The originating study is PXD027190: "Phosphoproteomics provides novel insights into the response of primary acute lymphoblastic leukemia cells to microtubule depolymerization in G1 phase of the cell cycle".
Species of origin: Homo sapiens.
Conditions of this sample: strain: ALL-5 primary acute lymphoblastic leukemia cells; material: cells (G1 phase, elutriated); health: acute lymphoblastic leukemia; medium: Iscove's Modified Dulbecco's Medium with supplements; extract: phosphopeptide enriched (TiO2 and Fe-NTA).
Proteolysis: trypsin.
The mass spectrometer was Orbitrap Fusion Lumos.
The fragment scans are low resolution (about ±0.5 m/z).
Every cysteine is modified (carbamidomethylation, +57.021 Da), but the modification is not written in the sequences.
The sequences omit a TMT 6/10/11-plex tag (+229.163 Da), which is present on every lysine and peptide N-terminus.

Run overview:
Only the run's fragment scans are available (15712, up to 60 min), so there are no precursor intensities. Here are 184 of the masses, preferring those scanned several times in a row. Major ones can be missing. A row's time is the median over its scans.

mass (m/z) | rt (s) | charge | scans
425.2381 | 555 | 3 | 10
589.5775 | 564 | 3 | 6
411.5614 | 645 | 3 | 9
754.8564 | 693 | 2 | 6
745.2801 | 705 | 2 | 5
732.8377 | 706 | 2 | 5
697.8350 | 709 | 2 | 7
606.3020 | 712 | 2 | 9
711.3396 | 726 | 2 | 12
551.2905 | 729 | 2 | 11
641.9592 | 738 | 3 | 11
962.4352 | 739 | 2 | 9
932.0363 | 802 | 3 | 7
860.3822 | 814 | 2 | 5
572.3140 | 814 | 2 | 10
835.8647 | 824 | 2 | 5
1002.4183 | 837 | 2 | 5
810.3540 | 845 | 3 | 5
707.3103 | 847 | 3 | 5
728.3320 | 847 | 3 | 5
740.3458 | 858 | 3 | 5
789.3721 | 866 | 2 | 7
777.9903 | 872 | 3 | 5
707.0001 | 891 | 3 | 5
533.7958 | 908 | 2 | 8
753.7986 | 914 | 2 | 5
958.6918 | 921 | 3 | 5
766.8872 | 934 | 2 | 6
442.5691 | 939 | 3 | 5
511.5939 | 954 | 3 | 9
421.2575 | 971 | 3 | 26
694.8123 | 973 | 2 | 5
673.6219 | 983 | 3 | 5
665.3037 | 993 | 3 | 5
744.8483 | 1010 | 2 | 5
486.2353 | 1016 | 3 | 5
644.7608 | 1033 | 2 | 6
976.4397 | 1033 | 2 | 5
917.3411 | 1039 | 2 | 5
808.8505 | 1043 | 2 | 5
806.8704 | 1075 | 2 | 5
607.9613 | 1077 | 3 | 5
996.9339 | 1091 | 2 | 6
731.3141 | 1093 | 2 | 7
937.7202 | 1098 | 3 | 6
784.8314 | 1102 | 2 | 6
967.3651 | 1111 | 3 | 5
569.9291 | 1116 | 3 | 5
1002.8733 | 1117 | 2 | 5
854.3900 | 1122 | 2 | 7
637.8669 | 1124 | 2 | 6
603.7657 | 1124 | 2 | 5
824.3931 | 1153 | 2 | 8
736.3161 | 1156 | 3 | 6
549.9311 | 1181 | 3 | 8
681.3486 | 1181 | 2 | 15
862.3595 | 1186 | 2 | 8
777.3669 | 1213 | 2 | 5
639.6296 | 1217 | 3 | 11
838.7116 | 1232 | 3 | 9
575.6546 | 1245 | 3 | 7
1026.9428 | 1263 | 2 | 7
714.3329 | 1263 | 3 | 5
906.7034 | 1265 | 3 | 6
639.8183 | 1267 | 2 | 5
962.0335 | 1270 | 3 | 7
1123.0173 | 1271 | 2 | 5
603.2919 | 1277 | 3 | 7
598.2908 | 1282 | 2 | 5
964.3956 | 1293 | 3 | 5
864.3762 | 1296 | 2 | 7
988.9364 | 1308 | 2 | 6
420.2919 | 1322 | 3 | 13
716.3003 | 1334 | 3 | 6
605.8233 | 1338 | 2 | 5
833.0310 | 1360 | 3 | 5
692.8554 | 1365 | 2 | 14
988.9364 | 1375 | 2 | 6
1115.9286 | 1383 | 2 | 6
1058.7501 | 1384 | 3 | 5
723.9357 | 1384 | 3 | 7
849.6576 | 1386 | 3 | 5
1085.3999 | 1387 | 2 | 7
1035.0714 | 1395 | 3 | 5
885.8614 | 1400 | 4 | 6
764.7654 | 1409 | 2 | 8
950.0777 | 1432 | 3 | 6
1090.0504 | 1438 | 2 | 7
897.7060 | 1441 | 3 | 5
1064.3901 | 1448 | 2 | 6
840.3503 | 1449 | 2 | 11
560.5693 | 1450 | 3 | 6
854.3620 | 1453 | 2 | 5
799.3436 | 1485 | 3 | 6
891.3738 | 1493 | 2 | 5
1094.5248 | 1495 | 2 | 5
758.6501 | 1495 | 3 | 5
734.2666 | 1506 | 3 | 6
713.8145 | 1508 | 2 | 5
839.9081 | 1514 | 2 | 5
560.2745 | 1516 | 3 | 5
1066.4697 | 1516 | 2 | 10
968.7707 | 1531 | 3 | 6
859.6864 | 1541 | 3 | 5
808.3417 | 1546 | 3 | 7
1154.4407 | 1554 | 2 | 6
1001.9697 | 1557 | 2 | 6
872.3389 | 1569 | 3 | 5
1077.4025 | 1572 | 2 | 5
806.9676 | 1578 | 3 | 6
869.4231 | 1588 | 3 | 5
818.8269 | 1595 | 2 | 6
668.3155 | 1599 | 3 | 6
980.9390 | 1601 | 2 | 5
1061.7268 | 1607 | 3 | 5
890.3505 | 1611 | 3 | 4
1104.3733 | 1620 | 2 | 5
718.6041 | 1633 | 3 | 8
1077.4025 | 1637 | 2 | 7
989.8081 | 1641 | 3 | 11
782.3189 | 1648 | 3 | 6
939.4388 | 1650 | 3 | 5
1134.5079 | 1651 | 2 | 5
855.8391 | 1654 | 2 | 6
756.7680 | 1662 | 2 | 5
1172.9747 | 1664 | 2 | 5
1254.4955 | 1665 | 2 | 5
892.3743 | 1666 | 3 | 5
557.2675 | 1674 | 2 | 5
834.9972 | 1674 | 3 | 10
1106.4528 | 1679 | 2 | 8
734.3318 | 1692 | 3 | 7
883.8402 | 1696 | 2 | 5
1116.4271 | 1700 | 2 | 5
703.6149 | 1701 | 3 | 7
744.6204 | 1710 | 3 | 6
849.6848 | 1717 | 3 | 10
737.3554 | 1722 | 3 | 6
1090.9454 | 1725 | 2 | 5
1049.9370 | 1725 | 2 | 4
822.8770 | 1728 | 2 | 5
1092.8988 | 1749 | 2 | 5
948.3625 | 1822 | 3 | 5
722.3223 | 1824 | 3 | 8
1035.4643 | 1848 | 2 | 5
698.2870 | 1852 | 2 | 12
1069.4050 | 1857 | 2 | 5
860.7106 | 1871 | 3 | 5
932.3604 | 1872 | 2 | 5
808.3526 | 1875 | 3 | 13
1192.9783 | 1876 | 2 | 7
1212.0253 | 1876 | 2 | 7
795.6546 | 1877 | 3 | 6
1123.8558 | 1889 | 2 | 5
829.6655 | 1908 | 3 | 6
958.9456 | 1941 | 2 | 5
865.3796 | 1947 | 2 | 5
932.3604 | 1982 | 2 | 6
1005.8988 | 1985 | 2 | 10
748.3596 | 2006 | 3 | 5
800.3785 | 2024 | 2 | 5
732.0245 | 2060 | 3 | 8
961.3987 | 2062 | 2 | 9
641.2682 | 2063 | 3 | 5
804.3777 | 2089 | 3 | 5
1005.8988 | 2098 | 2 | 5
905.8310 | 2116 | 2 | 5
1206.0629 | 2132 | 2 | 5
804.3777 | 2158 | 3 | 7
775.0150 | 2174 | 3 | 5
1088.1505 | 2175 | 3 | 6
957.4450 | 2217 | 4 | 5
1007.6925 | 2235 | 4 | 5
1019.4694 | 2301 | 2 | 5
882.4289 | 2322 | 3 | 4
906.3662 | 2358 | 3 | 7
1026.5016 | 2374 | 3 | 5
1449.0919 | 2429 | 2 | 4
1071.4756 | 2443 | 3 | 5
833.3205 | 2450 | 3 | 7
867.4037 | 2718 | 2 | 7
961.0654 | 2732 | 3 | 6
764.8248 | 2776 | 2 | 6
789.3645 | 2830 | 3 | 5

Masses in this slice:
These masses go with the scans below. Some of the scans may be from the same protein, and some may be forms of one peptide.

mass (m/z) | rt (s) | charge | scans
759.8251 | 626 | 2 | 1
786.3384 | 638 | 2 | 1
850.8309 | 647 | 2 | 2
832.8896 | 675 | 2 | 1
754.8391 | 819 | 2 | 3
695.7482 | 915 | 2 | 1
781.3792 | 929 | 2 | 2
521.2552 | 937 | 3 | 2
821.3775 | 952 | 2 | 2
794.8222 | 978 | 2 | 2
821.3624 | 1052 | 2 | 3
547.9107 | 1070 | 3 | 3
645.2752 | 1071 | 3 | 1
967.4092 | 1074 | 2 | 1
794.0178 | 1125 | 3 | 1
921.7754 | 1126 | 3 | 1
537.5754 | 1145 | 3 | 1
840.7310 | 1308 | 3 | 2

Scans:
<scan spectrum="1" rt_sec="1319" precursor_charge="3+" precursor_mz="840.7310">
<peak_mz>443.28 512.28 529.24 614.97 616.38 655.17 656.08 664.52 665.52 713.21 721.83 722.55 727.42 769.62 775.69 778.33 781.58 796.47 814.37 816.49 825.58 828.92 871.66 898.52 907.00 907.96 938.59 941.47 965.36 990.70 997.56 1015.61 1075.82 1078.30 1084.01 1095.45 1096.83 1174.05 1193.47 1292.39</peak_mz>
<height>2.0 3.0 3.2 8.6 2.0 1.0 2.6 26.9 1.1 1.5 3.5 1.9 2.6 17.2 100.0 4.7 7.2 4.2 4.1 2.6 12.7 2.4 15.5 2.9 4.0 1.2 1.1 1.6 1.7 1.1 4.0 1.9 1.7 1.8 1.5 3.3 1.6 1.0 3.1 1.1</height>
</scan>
Peak assignments: y4 (529.24), y8 (871.66), y9++ +K (614.97), y10++ +V (664.52), y11++ +D (721.83), y12++ +L (778.33), y14++ +QE (907.00), b8 (1193.47), b10++ +VK (825.58), y4-NH3 (512.28), y12-H2O++ (769.62), b8-H3PO4 (1095.45), b10-H2O++ (816.49)
Potential peptides:
#1 SGS[Phospho]S[Phospho]QELDVKPSASPQER | 60%
#2 S[Phospho]GSS[Phospho]QELDVKPSASPQER | 35%
Positional isomers that this scan does not fully resolve.
Source protein: Serine/arginine repetitive matrix protein 2 (SRRM2, Q9UQ35)

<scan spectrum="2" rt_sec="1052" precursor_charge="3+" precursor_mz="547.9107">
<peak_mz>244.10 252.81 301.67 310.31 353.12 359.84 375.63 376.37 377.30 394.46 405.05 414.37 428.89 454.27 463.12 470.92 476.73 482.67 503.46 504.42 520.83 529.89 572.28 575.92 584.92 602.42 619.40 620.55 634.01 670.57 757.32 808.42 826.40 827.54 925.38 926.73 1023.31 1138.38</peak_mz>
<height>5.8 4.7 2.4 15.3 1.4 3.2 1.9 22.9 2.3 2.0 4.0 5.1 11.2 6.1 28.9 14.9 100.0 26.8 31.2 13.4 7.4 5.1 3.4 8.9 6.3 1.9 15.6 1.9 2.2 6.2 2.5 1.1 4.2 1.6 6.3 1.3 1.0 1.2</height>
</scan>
Peak assignments: y1 +K (376.37), y2 +Q (504.42), y2++ (252.81), y3 +D (619.40), y3++ (310.31), y4++ +V (359.84), b2 +S[Phospho]G (454.27), b5 +SES (757.32), b8 +S[Phospho]VD (1138.38), b9++ +Q (634.01), b4-H3PO4 (572.28), b6-H3PO4 (826.40), b7-H3PO4 (925.38), b7-H2O++ (503.46), b8-H3PO4++ (520.83), b9-H3PO4++ (584.92), b6++ or b7-H3PO4++ (463.12), y1 13C (377.30), y3 13C (620.55), b6-H3PO4 13C (827.54)
Potential peptides:
#1 S[Phospho]GSESS[Phospho]VDQK | 40%
#2 SGS[Phospho]ESS[Phospho]VDQK | 25%
#3 S[Phospho]GSES[Phospho]SVDQK | 15%
#4 SGS[Phospho]ES[Phospho]SVDQK | 10%
Positional isomers that this scan does not fully resolve.
Source protein: Serine/arginine repetitive matrix protein 2 (SRRM2, Q9UQ35)

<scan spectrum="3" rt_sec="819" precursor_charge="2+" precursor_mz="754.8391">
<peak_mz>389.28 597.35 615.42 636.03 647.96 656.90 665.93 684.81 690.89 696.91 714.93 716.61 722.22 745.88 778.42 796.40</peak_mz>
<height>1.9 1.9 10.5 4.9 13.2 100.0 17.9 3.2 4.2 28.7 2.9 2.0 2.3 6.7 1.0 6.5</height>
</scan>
Peak assignments: y3 +LTR (389.28), y5 +PE (615.42), y5-H2O (597.35), b5-H3PO4 (796.40), p-H2O++ (745.88)
Potential peptides:
#1 SS[Phospho]RSS[Phospho]PELTR | 30%
#2 S[Phospho]SRSS[Phospho]PELTR | 30%
#3 SSRS[Phospho]S[Phospho]PELTR | 25%
Positional isomers that this scan does not fully resolve.
Source protein: Serine/arginine repetitive matrix protein 2 (SRRM2, Q9UQ35)

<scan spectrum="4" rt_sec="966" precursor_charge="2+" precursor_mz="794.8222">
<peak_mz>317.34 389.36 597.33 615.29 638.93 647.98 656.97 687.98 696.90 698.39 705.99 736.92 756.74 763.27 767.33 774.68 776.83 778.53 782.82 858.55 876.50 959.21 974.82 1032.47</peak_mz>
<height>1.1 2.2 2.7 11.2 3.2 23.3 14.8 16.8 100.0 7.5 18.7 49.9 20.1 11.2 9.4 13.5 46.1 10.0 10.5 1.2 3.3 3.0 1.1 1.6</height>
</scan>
Peak assignments: y3 +LTR (389.36), y5 +PE (615.29), b1 +S (317.34), y5-H2O (597.33), b5-H3PO4 (876.50)
Potential peptides:
#1 SS[Phospho]RS[Phospho]S[Phospho]PELTR | 65%
#2 S[Phospho]SRS[Phospho]S[Phospho]PELTR | 15%
#3 S[Phospho]S[Phospho]RSS[Phospho]PELTR | 15%
Positional isomers that this scan does not fully resolve.
Source protein: Serine/arginine repetitive matrix protein 2 (SRRM2, Q9UQ35)

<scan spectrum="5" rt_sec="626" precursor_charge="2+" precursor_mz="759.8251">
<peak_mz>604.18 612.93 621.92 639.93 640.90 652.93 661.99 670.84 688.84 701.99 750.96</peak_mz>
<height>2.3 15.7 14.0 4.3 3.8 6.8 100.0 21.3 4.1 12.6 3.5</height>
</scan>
Peak assignments: no assignments
Potential peptides: unidentified

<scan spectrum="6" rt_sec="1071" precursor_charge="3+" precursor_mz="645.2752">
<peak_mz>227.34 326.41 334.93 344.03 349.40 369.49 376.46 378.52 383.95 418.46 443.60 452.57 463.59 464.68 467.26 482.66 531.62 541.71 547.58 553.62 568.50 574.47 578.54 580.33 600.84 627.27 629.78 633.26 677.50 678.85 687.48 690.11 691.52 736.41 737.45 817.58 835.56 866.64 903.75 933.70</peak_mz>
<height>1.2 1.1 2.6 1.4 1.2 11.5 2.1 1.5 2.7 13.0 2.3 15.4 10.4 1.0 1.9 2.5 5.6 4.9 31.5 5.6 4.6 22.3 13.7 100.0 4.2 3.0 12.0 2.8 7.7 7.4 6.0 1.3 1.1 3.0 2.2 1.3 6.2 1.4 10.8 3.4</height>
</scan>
Peak assignments: y1 +K (376.46), y2 +S (463.59), y3 +D (578.54), y4 +V (677.50), y6 +PE (903.75), y6++ (452.57), b2 +S[Phospho]R (553.62), b9++ (678.85), b10++ +D (736.41), y6-H2O++ (443.60), b5-H3PO4++ (383.95), b6-H3PO4 (933.70), b8-H3PO4++ (580.33), b10-H3PO4++ (687.48), a1 (369.49), y2 13C (464.68)
Potential peptides:
#1 S[Phospho]RSGS[Phospho]S[Phospho]PEVDSK | 45%
#2 S[Phospho]RS[Phospho]GSS[Phospho]PEVDSK | 25%
#3 SRS[Phospho]GS[Phospho]S[Phospho]PEVDSK | 25%
Positional isomers that this scan does not fully resolve.
Source protein: Serine/arginine repetitive matrix protein 2 (SRRM2, Q9UQ35)

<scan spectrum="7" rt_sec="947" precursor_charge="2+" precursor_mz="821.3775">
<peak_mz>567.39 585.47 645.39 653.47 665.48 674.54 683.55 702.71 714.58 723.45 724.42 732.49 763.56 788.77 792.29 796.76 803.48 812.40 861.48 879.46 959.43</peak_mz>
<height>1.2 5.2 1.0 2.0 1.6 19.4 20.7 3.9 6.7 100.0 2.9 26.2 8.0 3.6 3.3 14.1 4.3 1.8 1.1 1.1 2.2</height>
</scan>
Peak assignments: y5-H3PO4 (567.39), b5-H3PO4 (879.46), b5-H2O (959.43)
Potential peptides:
#1 S[Phospho]RSRT[Phospho]PLIS[Phospho]R | 20%
#2 SRS[Phospho]RT[Phospho]PLIS[Phospho]R | 15%
#3 S[Phospho]RS[Phospho]RT[Phospho]PLISR | 15%
#4 S[Phospho]RS[Phospho]RTPLIS[Phospho]R | 5%
Positional isomers that this scan does not fully resolve.
Source protein: Serine/arginine repetitive matrix protein 2 (SRRM2, Q9UQ35), if the peptide is right

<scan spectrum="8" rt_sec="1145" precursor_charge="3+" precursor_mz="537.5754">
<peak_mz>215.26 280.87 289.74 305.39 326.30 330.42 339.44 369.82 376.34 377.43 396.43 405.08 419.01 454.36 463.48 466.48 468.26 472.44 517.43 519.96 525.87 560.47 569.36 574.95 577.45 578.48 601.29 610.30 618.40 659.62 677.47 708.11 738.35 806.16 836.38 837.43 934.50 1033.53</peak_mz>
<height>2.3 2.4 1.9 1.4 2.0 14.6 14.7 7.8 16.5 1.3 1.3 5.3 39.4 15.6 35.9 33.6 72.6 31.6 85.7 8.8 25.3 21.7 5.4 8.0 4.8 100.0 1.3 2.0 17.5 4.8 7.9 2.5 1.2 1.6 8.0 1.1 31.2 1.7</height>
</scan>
Peak assignments: y1 +K (376.34), y2 +S (463.48), y3 +D (578.48), y4 +V (677.47), y4++ (339.44), b2 +S[Phospho]G (454.36), b4 +SS[Phospho] (708.11), b6 +PE (934.50), b7 +V (1033.53), b7++ (517.43), b8++ +D (574.95), b9++ +S (618.40), y3-H2O (560.47), y4-H2O (659.62), b4-H3PO4 (610.30), b6-H3PO4 (836.38), b6-H3PO4++ (419.01), b8-H3PO4++ (525.87), b9-H3PO4++ (569.36), y1 13C (377.43), b6-H3PO4 13C (837.43)
Potential peptides:
#1 S[Phospho]GSS[Phospho]PEVDSK | 60%
#2 SGS[Phospho]S[Phospho]PEVDSK | 20%
#3 S[Phospho]GS[Phospho]SPEVDSK | 20%
Positional isomers that this scan does not fully resolve.
Source protein: Serine/arginine repetitive matrix protein 2 (SRRM2, Q9UQ35)

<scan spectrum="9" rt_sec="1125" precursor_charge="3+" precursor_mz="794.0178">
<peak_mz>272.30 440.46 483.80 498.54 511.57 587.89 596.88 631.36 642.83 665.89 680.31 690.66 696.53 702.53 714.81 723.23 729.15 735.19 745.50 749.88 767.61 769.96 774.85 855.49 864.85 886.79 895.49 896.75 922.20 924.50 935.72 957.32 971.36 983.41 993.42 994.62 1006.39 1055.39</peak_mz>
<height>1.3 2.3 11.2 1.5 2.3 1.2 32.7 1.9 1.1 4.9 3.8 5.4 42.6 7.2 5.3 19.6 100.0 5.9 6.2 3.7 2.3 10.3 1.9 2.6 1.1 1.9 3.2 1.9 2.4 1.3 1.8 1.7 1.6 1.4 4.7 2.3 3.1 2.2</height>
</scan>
Peak assignments: y4 (440.46), y5 +A (511.57), y7++ +PK (483.80), y10++ +S[Phospho]PE (680.31), b6 (855.49), y11-H3PO4++ (714.81), b5-NH3 (723.23), b7-H3PO4 (924.50), b13-H3PO4++ (922.20), b15-H3PO4++ (1006.39)
Potential peptides:
#1 AQS[Phospho]GSDS[Phospho]S[Phospho]PEPKAPAPR | 50%
#2 AQSGS[Phospho]DS[Phospho]S[Phospho]PEPKAPAPR | 25%
#3 AQS[Phospho]GS[Phospho]DSS[Phospho]PEPKAPAPR | 20%
Positional isomers that this scan does not fully resolve.
Source protein: Serine/arginine repetitive matrix protein 2 (SRRM2, Q9UQ35)

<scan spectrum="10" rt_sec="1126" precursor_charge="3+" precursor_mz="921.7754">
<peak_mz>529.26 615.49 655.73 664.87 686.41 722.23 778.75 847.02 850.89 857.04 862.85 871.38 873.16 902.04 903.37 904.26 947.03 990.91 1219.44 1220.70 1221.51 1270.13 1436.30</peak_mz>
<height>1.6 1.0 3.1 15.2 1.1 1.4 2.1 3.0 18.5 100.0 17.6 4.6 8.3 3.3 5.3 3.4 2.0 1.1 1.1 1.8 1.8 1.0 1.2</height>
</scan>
Peak assignments: y4 (529.26), y8 (871.38), y10++ +VK (664.87), y12++ +LD (778.75), b5-H3PO4 (686.41)
Potential peptides:
#1 SRSGS[Phospho]S[Phospho]QELDVKPSASPQER | 25%
#2 SRS[Phospho]GSS[Phospho]QELDVKPSASPQER | 25%
#3 S[Phospho]RSGSS[Phospho]QELDVKPSASPQER | 15%
#4 SRS[Phospho]GS[Phospho]SQELDVKPSASPQER | 5%
Positional isomers that this scan does not fully resolve.
Source protein: Serine/arginine repetitive matrix protein 2 (SRRM2, Q9UQ35), if the peptide is right

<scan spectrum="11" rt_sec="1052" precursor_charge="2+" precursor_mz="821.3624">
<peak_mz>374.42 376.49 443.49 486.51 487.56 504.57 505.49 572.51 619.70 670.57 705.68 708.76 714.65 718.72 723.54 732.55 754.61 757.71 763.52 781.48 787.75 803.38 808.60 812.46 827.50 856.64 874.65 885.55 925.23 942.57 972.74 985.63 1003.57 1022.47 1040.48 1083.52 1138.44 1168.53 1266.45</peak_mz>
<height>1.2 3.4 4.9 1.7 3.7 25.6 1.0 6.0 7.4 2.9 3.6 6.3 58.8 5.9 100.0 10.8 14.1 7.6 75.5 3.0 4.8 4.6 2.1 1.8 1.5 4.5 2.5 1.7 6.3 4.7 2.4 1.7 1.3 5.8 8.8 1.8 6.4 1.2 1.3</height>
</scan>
Peak assignments: y1 +K (376.49), y2 +Q (504.57), y3 +D (619.70), y4 +V (718.72), y6 +SS[Phospho] (972.74), b4 (670.57), b5 +S (757.71), y2-NH3 (487.56), y5-H3PO4 (787.75), y6-H3PO4 (874.65), b3-H3PO4 (443.49), b4-H3PO4 (572.51), b8-H3PO4 (1040.48), y2 13C (505.49)
Potential peptides:
#1 SGS[Phospho]ESS[Phospho]VDQK | 55%
#2 S[Phospho]GSESS[Phospho]VDQK | 25%
#3 SGS[Phospho]ES[Phospho]SVDQK | 10%
Positional isomers that this scan does not fully resolve.
Source protein: Serine/arginine repetitive matrix protein 2 (SRRM2, Q9UQ35)

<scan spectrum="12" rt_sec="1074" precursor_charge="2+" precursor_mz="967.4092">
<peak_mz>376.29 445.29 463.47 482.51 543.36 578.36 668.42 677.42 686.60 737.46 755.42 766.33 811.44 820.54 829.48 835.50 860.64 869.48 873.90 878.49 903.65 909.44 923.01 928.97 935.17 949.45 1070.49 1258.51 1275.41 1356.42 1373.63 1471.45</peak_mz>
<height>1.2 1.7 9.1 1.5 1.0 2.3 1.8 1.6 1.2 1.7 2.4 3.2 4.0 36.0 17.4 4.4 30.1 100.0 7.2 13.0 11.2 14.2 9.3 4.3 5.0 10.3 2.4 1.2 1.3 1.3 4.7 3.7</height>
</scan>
Peak assignments: y1 +K (376.29), y2 +S (463.47), y3 +D (578.36), y4 +V (677.42), y6 +PE (903.65), y7 +S[Phospho] (1070.49), b9 (1356.42), b10 +D (1471.45), b5-H3PO4 (766.33), b9-H3PO4 (1258.51), b10-H3PO4 (1373.63)
Potential peptides:
#1 SRS[Phospho]GS[Phospho]S[Phospho]PEVDSK | 35%
#2 S[Phospho]RSGS[Phospho]S[Phospho]PEVDSK | 30%
#3 S[Phospho]RS[Phospho]GSS[Phospho]PEVDSK | 25%
Positional isomers that this scan does not fully resolve.
Source protein: Serine/arginine repetitive matrix protein 2 (SRRM2, Q9UQ35)

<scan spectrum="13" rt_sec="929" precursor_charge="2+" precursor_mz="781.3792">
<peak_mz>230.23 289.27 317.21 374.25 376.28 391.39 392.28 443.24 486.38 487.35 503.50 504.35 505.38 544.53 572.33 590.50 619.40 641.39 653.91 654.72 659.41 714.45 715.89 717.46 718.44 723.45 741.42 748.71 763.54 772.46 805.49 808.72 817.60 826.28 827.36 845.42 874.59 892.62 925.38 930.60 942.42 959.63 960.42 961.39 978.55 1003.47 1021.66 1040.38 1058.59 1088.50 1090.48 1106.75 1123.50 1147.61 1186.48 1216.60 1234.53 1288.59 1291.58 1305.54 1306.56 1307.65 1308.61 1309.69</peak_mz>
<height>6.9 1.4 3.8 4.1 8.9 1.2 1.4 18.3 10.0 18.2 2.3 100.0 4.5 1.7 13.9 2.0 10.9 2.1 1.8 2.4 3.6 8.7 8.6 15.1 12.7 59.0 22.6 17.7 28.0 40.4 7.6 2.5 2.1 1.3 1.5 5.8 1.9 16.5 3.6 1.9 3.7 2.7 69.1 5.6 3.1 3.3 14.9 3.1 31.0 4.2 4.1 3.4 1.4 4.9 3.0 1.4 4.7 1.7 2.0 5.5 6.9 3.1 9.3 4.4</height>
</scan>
Peak assignments: y1 +K (376.28), y2 +Q (504.35), y3 +D (619.40), y4 +V (718.44), y5 +S (805.49), y6 +S (892.62), y7 +E (1021.66), b1 +S (317.21), b2 +G (374.25), b8 (1058.59), b9 +Q (1186.48), y2-H2O (486.38), y2-NH3 (487.35), y7-H2O (1003.47), y8-H3PO4 (1090.48), y9-H3PO4 (1147.61), b3-H3PO4 (443.24), b4-H3PO4 (572.33), b5-H3PO4 (659.41), b7-H3PO4 (845.42), b7-H2O (925.38), b8-H3PO4 (960.42), b8-H2O (1040.38), b9-H3PO4 (1088.50), a1 (289.27), p-H2O++ (772.46), y2 13C (505.38), b8-H3PO4 13C (961.39)
Potential peptides:
#1 SGS[Phospho]ESSVDQK | 98%
Source protein: Serine/arginine repetitive matrix protein 2 (SRRM2, Q9UQ35)

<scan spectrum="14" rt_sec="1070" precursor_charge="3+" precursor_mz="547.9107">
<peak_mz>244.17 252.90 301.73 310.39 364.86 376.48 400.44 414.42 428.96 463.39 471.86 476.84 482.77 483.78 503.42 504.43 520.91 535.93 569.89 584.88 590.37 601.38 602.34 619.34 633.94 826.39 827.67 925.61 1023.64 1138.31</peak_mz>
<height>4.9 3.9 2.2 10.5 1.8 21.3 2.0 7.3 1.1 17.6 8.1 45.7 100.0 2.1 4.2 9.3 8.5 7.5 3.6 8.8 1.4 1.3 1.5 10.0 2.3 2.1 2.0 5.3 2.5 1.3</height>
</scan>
Peak assignments: y1 +K (376.48), y2 +Q (504.43), y2++ (252.90), y3 +D (619.34), y3++ (310.39), b4 (590.37), b7 +S[Phospho]S[Phospho]V (1023.64), b8++ +D (569.89), b9++ +Q (633.94), b6-H3PO4 (826.39), b7-H3PO4 (925.61), b7-H2O++ (503.42), b8-H3PO4++ (520.91), b9-H3PO4++ (584.88)
Potential peptides:
#1 SGSES[Phospho]S[Phospho]VDQK | 40%
#2 S[Phospho]GSES[Phospho]SVDQK | 15%
#3 SGS[Phospho]ES[Phospho]SVDQK | 10%
#4 S[Phospho]GSESS[Phospho]VDQK | 10%
Positional isomers that this scan does not fully resolve.
Source protein: Serine/arginine repetitive matrix protein 2 (SRRM2, Q9UQ35), if the peptide is right

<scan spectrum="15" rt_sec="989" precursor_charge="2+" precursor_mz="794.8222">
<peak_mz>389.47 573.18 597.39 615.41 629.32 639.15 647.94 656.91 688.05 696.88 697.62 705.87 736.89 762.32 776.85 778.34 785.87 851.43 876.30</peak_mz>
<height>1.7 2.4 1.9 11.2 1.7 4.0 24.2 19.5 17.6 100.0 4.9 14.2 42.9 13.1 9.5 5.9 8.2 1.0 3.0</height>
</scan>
Peak assignments: y5 (615.41), y5-H2O (597.39), y7-H3PO4 (851.43), b5-H3PO4 (876.30), p-H2O++ (785.87)
Potential peptides:
#1 S[Phospho]SRS[Phospho]S[Phospho]PELTR | 35%
#2 SS[Phospho]RS[Phospho]S[Phospho]PELTR | 35%
#3 S[Phospho]S[Phospho]RSS[Phospho]PELTR | 10%
Positional isomers that this scan does not fully resolve.
Source protein: Serine/arginine repetitive matrix protein 2 (SRRM2, Q9UQ35)

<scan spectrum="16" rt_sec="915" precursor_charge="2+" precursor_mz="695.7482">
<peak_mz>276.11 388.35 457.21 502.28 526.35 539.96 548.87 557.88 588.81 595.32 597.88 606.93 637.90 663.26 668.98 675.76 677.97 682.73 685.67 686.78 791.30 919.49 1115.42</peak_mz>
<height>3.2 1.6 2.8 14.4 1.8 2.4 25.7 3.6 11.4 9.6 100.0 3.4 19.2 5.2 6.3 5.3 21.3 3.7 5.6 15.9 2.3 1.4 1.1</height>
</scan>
Peak assignments: y2 +TR (276.11), y4 +PE (502.28), b7 (1115.42), b3-H3PO4 (457.21), b5-H3PO4 (791.30), p-H2O++ (686.78)
Potential peptides:
#1 SAS[Phospho]S[Phospho]S[Phospho]PETR | 70%
#2 S[Phospho]ASS[Phospho]S[Phospho]PETR | 15%
Positional isomers that this scan does not fully resolve.
Source protein: Serine/arginine repetitive matrix protein 2 (SRRM2, Q9UQ35)

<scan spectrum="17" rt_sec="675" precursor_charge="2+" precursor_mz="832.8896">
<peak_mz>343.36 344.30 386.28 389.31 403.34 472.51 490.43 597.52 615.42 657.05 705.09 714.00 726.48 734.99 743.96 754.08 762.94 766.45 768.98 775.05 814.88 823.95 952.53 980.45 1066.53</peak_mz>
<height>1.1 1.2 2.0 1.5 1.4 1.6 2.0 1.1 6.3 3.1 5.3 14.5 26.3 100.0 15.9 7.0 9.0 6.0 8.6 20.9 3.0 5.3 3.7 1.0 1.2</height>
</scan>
Peak assignments: y3 +LTR (389.31), y5 +PE (615.42), b6-H3PO4 (952.53), p-H2O++ (823.95)
Potential peptides:
#1 RSS[Phospho]RSS[Phospho]PELTR | 30%
#2 RS[Phospho]SRSS[Phospho]PELTR | 30%
#3 RSSRS[Phospho]S[Phospho]PELTR | 20%
Positional isomers that this scan does not fully resolve.
Source protein: Serine/arginine repetitive matrix protein 2 (SRRM2, Q9UQ35), if the peptide is right

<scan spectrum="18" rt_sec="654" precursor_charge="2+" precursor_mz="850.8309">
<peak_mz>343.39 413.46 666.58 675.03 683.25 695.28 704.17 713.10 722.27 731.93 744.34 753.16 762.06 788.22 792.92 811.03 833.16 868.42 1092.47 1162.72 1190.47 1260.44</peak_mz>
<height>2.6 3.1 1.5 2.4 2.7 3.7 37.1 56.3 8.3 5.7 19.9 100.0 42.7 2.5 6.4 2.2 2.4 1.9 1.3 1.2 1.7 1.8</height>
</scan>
Peak assignments: y3 +PAR (343.39), y6 +S[Phospho]RS[Phospho] (833.16), y9 +GYH (1190.47), b6 (868.42), y9-H3PO4 (1092.47), b3-H3PO4 (413.46), b5-H2O (713.10), b9-H3PO4 (1260.44)
Potential peptides:
#1 GGS[Phospho]GYHS[Phospho]RS[Phospho]PAR | 70%
#2 GGS[Phospho]GY[Phospho]HSRS[Phospho]PAR | 5%
Positional isomers that this scan does not fully resolve.
Source protein: Serine/arginine repetitive matrix protein 2 (SRRM2, Q9UQ35), if the peptide is right

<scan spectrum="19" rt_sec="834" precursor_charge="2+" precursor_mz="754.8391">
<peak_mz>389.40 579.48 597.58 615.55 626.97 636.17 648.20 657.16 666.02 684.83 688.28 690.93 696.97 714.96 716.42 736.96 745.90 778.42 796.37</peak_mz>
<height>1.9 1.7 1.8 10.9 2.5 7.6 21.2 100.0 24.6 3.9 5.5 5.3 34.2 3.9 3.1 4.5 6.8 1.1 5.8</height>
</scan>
Peak assignments: y5 (615.55), b5-H3PO4 (796.37), p-H2O++ (745.90)
Potential peptides:
#1 SS[Phospho]RSS[Phospho]PELTR | 25%
#2 S[Phospho]SRSS[Phospho]PELTR | 25%
#3 SSRS[Phospho]S[Phospho]PELTR | 25%
Positional isomers that this scan does not fully resolve.
Source protein: Serine/arginine repetitive matrix protein 2 (SRRM2, Q9UQ35), if the peptide is right

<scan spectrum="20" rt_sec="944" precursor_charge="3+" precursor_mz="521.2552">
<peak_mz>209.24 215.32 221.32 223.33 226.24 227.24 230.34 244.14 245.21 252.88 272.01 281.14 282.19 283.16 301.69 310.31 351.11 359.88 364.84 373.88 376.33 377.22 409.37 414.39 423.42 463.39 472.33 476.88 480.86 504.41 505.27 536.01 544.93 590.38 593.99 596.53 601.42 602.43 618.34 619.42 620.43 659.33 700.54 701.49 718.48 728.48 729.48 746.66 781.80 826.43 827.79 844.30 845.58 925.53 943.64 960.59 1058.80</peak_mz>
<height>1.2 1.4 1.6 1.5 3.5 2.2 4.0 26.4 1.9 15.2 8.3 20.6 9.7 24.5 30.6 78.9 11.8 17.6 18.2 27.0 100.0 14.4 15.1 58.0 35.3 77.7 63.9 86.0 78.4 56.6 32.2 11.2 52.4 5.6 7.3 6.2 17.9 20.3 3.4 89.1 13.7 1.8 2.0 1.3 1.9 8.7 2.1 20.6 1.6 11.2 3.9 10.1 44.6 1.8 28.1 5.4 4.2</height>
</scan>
The same neutral mass as scan 13, at another charge and at about the same time. A modification may sit on another residue here, which would move the fragments between the two sites. Recurring here: scan 13's y1, y2, y3 and y4.
Peak assignments: y1 +K (376.33), y2 +Q (504.41), y2++ (252.88), y3 +D (619.42), y3++ (310.31), y4 +V (718.48), y4++ (359.88), b4 (590.38), b6 +S[Phospho]S (844.30), b7++ +V (472.33), b9++ +DQ (593.99), y3-H2O (601.42), y3-NH3 (602.43), b5-H3PO4 (659.33), b6-H2O (826.43), b6-H3PO4++ (373.88), b7-H3PO4++ (423.42), b7-H2O++ (463.39), b8-H3PO4 (960.59), b8-H3PO4++ (480.86), b9-H3PO4++ (544.93), y1 13C (377.22), y3 13C (620.43)
Potential peptides:
#1 SGSES[Phospho]SVDQK | 50%
#2 S[Phospho]GSESSVDQK | 25%
#3 SGS[Phospho]ESSVDQK | 15%
#4 SGSESS[Phospho]VDQK | 5%
Positional isomers that this scan does not fully resolve.
Source protein: Serine/arginine repetitive matrix protein 2 (SRRM2, Q9UQ35)

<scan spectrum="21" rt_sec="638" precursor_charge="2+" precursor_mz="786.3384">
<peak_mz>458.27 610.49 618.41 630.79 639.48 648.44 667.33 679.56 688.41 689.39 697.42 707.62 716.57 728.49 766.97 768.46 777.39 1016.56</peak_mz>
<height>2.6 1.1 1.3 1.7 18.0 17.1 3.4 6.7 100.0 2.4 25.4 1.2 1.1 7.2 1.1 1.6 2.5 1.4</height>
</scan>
Peak assignments: y4 (458.27), b6-H3PO4 (1016.56), p-H2O++ (777.39)
Potential peptides:
#1 S[Phospho]RS[Phospho]RAS[Phospho]PVSR | 50%
Source protein: Serine/arginine repetitive matrix protein 2 (SRRM2, Q9UQ35), if the peptide is right

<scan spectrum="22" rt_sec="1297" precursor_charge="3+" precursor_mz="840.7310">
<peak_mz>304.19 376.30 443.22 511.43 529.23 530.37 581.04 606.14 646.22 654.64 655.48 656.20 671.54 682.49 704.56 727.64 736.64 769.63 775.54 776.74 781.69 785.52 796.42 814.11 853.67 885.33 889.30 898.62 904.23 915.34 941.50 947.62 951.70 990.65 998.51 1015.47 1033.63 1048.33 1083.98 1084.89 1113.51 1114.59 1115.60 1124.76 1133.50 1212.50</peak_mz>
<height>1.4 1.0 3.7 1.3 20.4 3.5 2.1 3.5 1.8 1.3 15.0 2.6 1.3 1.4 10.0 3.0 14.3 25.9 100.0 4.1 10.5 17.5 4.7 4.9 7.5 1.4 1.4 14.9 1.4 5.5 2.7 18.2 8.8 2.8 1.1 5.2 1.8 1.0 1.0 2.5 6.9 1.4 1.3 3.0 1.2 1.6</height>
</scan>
Peak assignments: y4 (529.23), y8 (951.70), y10++ +VK (704.56), y15++ (990.65), b8 (1113.51), b10++ +VK (785.52), y8-H3PO4 (853.67), y9-H3PO4++ (606.14), y12-H3PO4++ (769.63), y15-H3PO4++ (941.50), b8-H3PO4 (1015.47), b9-H3PO4 (1114.59), b10-H3PO4++ (736.64), b17-H3PO4++ (1124.76)
Potential peptides:
#1 SGS[Phospho]SQELDVKPSAS[Phospho]PQER | 45%
#2 S[Phospho]GSSQELDVKPSAS[Phospho]PQER | 30%
#3 SGSS[Phospho]QELDVKPSAS[Phospho]PQER | 10%
#4 SGS[Phospho]SQELDVKPS[Phospho]ASPQER | 5%
Positional isomers that this scan does not fully resolve.
Source protein: Serine/arginine repetitive matrix protein 2 (SRRM2, Q9UQ35)

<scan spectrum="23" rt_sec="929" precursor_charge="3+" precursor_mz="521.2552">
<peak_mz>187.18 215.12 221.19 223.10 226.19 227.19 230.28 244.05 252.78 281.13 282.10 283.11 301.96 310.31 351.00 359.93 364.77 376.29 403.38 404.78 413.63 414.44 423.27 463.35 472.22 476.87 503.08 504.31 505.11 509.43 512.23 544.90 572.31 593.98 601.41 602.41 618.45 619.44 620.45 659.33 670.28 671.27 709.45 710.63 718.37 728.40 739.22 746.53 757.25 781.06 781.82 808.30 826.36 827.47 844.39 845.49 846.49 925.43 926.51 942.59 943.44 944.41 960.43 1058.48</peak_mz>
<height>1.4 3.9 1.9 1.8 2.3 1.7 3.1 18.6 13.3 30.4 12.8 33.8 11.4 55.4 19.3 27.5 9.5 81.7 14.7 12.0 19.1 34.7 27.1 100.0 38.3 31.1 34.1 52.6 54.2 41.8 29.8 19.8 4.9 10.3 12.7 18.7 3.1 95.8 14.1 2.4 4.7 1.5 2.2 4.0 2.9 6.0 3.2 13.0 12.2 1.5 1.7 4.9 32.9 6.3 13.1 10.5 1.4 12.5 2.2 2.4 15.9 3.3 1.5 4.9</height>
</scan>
Same neutral mass as scan 13, in a different charge state and at about the same time. The peaks in common include that scan's b8, y1, y2, y3 and y4.
Peak assignments: y1 +K (376.29), y2 +Q (504.31), y2++ (252.78), y3 +D (619.44), y3++ (310.31), y4 +V (718.37), y4++ (359.93), y5++ +S (403.38), b4 (670.28), b5 +S (757.25), b6 +S (844.39), b7 +V (943.44), b7++ (472.22), b8 +D (1058.48), b9++ +Q (593.98), y3-H2O (601.41), y3-NH3 (602.41), b4-H3PO4 (572.31), b5-H3PO4 (659.33), b5-H2O (739.22), b6-H2O++ (413.63), b7-H2O (925.43), b7-H2O++ (463.35), b8-H3PO4 (960.43), b9-H3PO4++ (544.90), y3 13C (620.45), b4 13C (671.27), b7-H2O 13C (926.51), b7 13C (944.41)
Potential peptides:
#1 SGS[Phospho]ESSVDQK | 80%
#2 S[Phospho]GSESSVDQK | 15%
Positional isomers that this scan does not fully resolve.
Source protein: Serine/arginine repetitive matrix protein 2 (SRRM2, Q9UQ35)

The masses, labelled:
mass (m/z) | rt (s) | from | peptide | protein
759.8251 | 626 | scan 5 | unknown | -
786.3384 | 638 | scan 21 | S[Phospho]RS[Phospho]RAS[Phospho]PVSR (uncertain) | SRRM2, if the peptide is right
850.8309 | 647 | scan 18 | GGS[Phospho]GYHS[Phospho]RS[Phospho]PAR (uncertain) | SRRM2, if the peptide is right
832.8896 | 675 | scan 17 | RSS[Phospho]RSS[Phospho]PELTR (only a guess) | SRRM2, if the peptide is right
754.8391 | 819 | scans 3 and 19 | SS[Phospho]RSS[Phospho]PELTR (site uncertain) | SRRM2
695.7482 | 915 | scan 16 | SAS[Phospho]S[Phospho]S[Phospho]PETR (site uncertain) | SRRM2
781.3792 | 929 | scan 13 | SGS[Phospho]ESSVDQK | SRRM2
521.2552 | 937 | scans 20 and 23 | SGS[Phospho]ESSVDQK (site uncertain) | SRRM2
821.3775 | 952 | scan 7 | S[Phospho]RSRT[Phospho]PLIS[Phospho]R (only a guess) | SRRM2, if the peptide is right
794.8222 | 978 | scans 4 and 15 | SS[Phospho]RS[Phospho]S[Phospho]PELTR (site uncertain) | SRRM2
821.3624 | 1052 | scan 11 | SGS[Phospho]ESS[Phospho]VDQK (site uncertain) | SRRM2
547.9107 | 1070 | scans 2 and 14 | SGSES[Phospho]S[Phospho]VDQK (only a guess) | SRRM2, if the peptide is right
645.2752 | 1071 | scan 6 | S[Phospho]RSGS[Phospho]S[Phospho]PEVDSK (site uncertain) | SRRM2
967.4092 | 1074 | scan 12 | SRS[Phospho]GS[Phospho]S[Phospho]PEVDSK (site uncertain) | SRRM2
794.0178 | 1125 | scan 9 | AQS[Phospho]GSDS[Phospho]S[Phospho]PEPKAPAPR (site uncertain) | SRRM2
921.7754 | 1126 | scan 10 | SRSGS[Phospho]S[Phospho]QELDVKPSASPQER (only a guess) | SRRM2, if the peptide is right
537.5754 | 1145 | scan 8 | S[Phospho]GSS[Phospho]PEVDSK (site uncertain) | SRRM2
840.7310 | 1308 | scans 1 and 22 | SGS[Phospho]S[Phospho]QELDVKPSASPQER (site uncertain) | SRRM2

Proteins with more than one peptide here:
- Scans 1, 2, 3, 4, 6, 8, 9, 11, 12, 13, 15, 16, 20, 22 and 23: 7 peptides of Serine/arginine repetitive matrix protein 2 (SRRM2, Q9UQ35). These scans cover residues 1517-1526, 1539-1556, 1577-1588, 1614-1630, 1690-1699 and 1709-1717 of its 2752 residues. Scans 7, 10, 14, 17, 18, 19 and 21 may belong here too.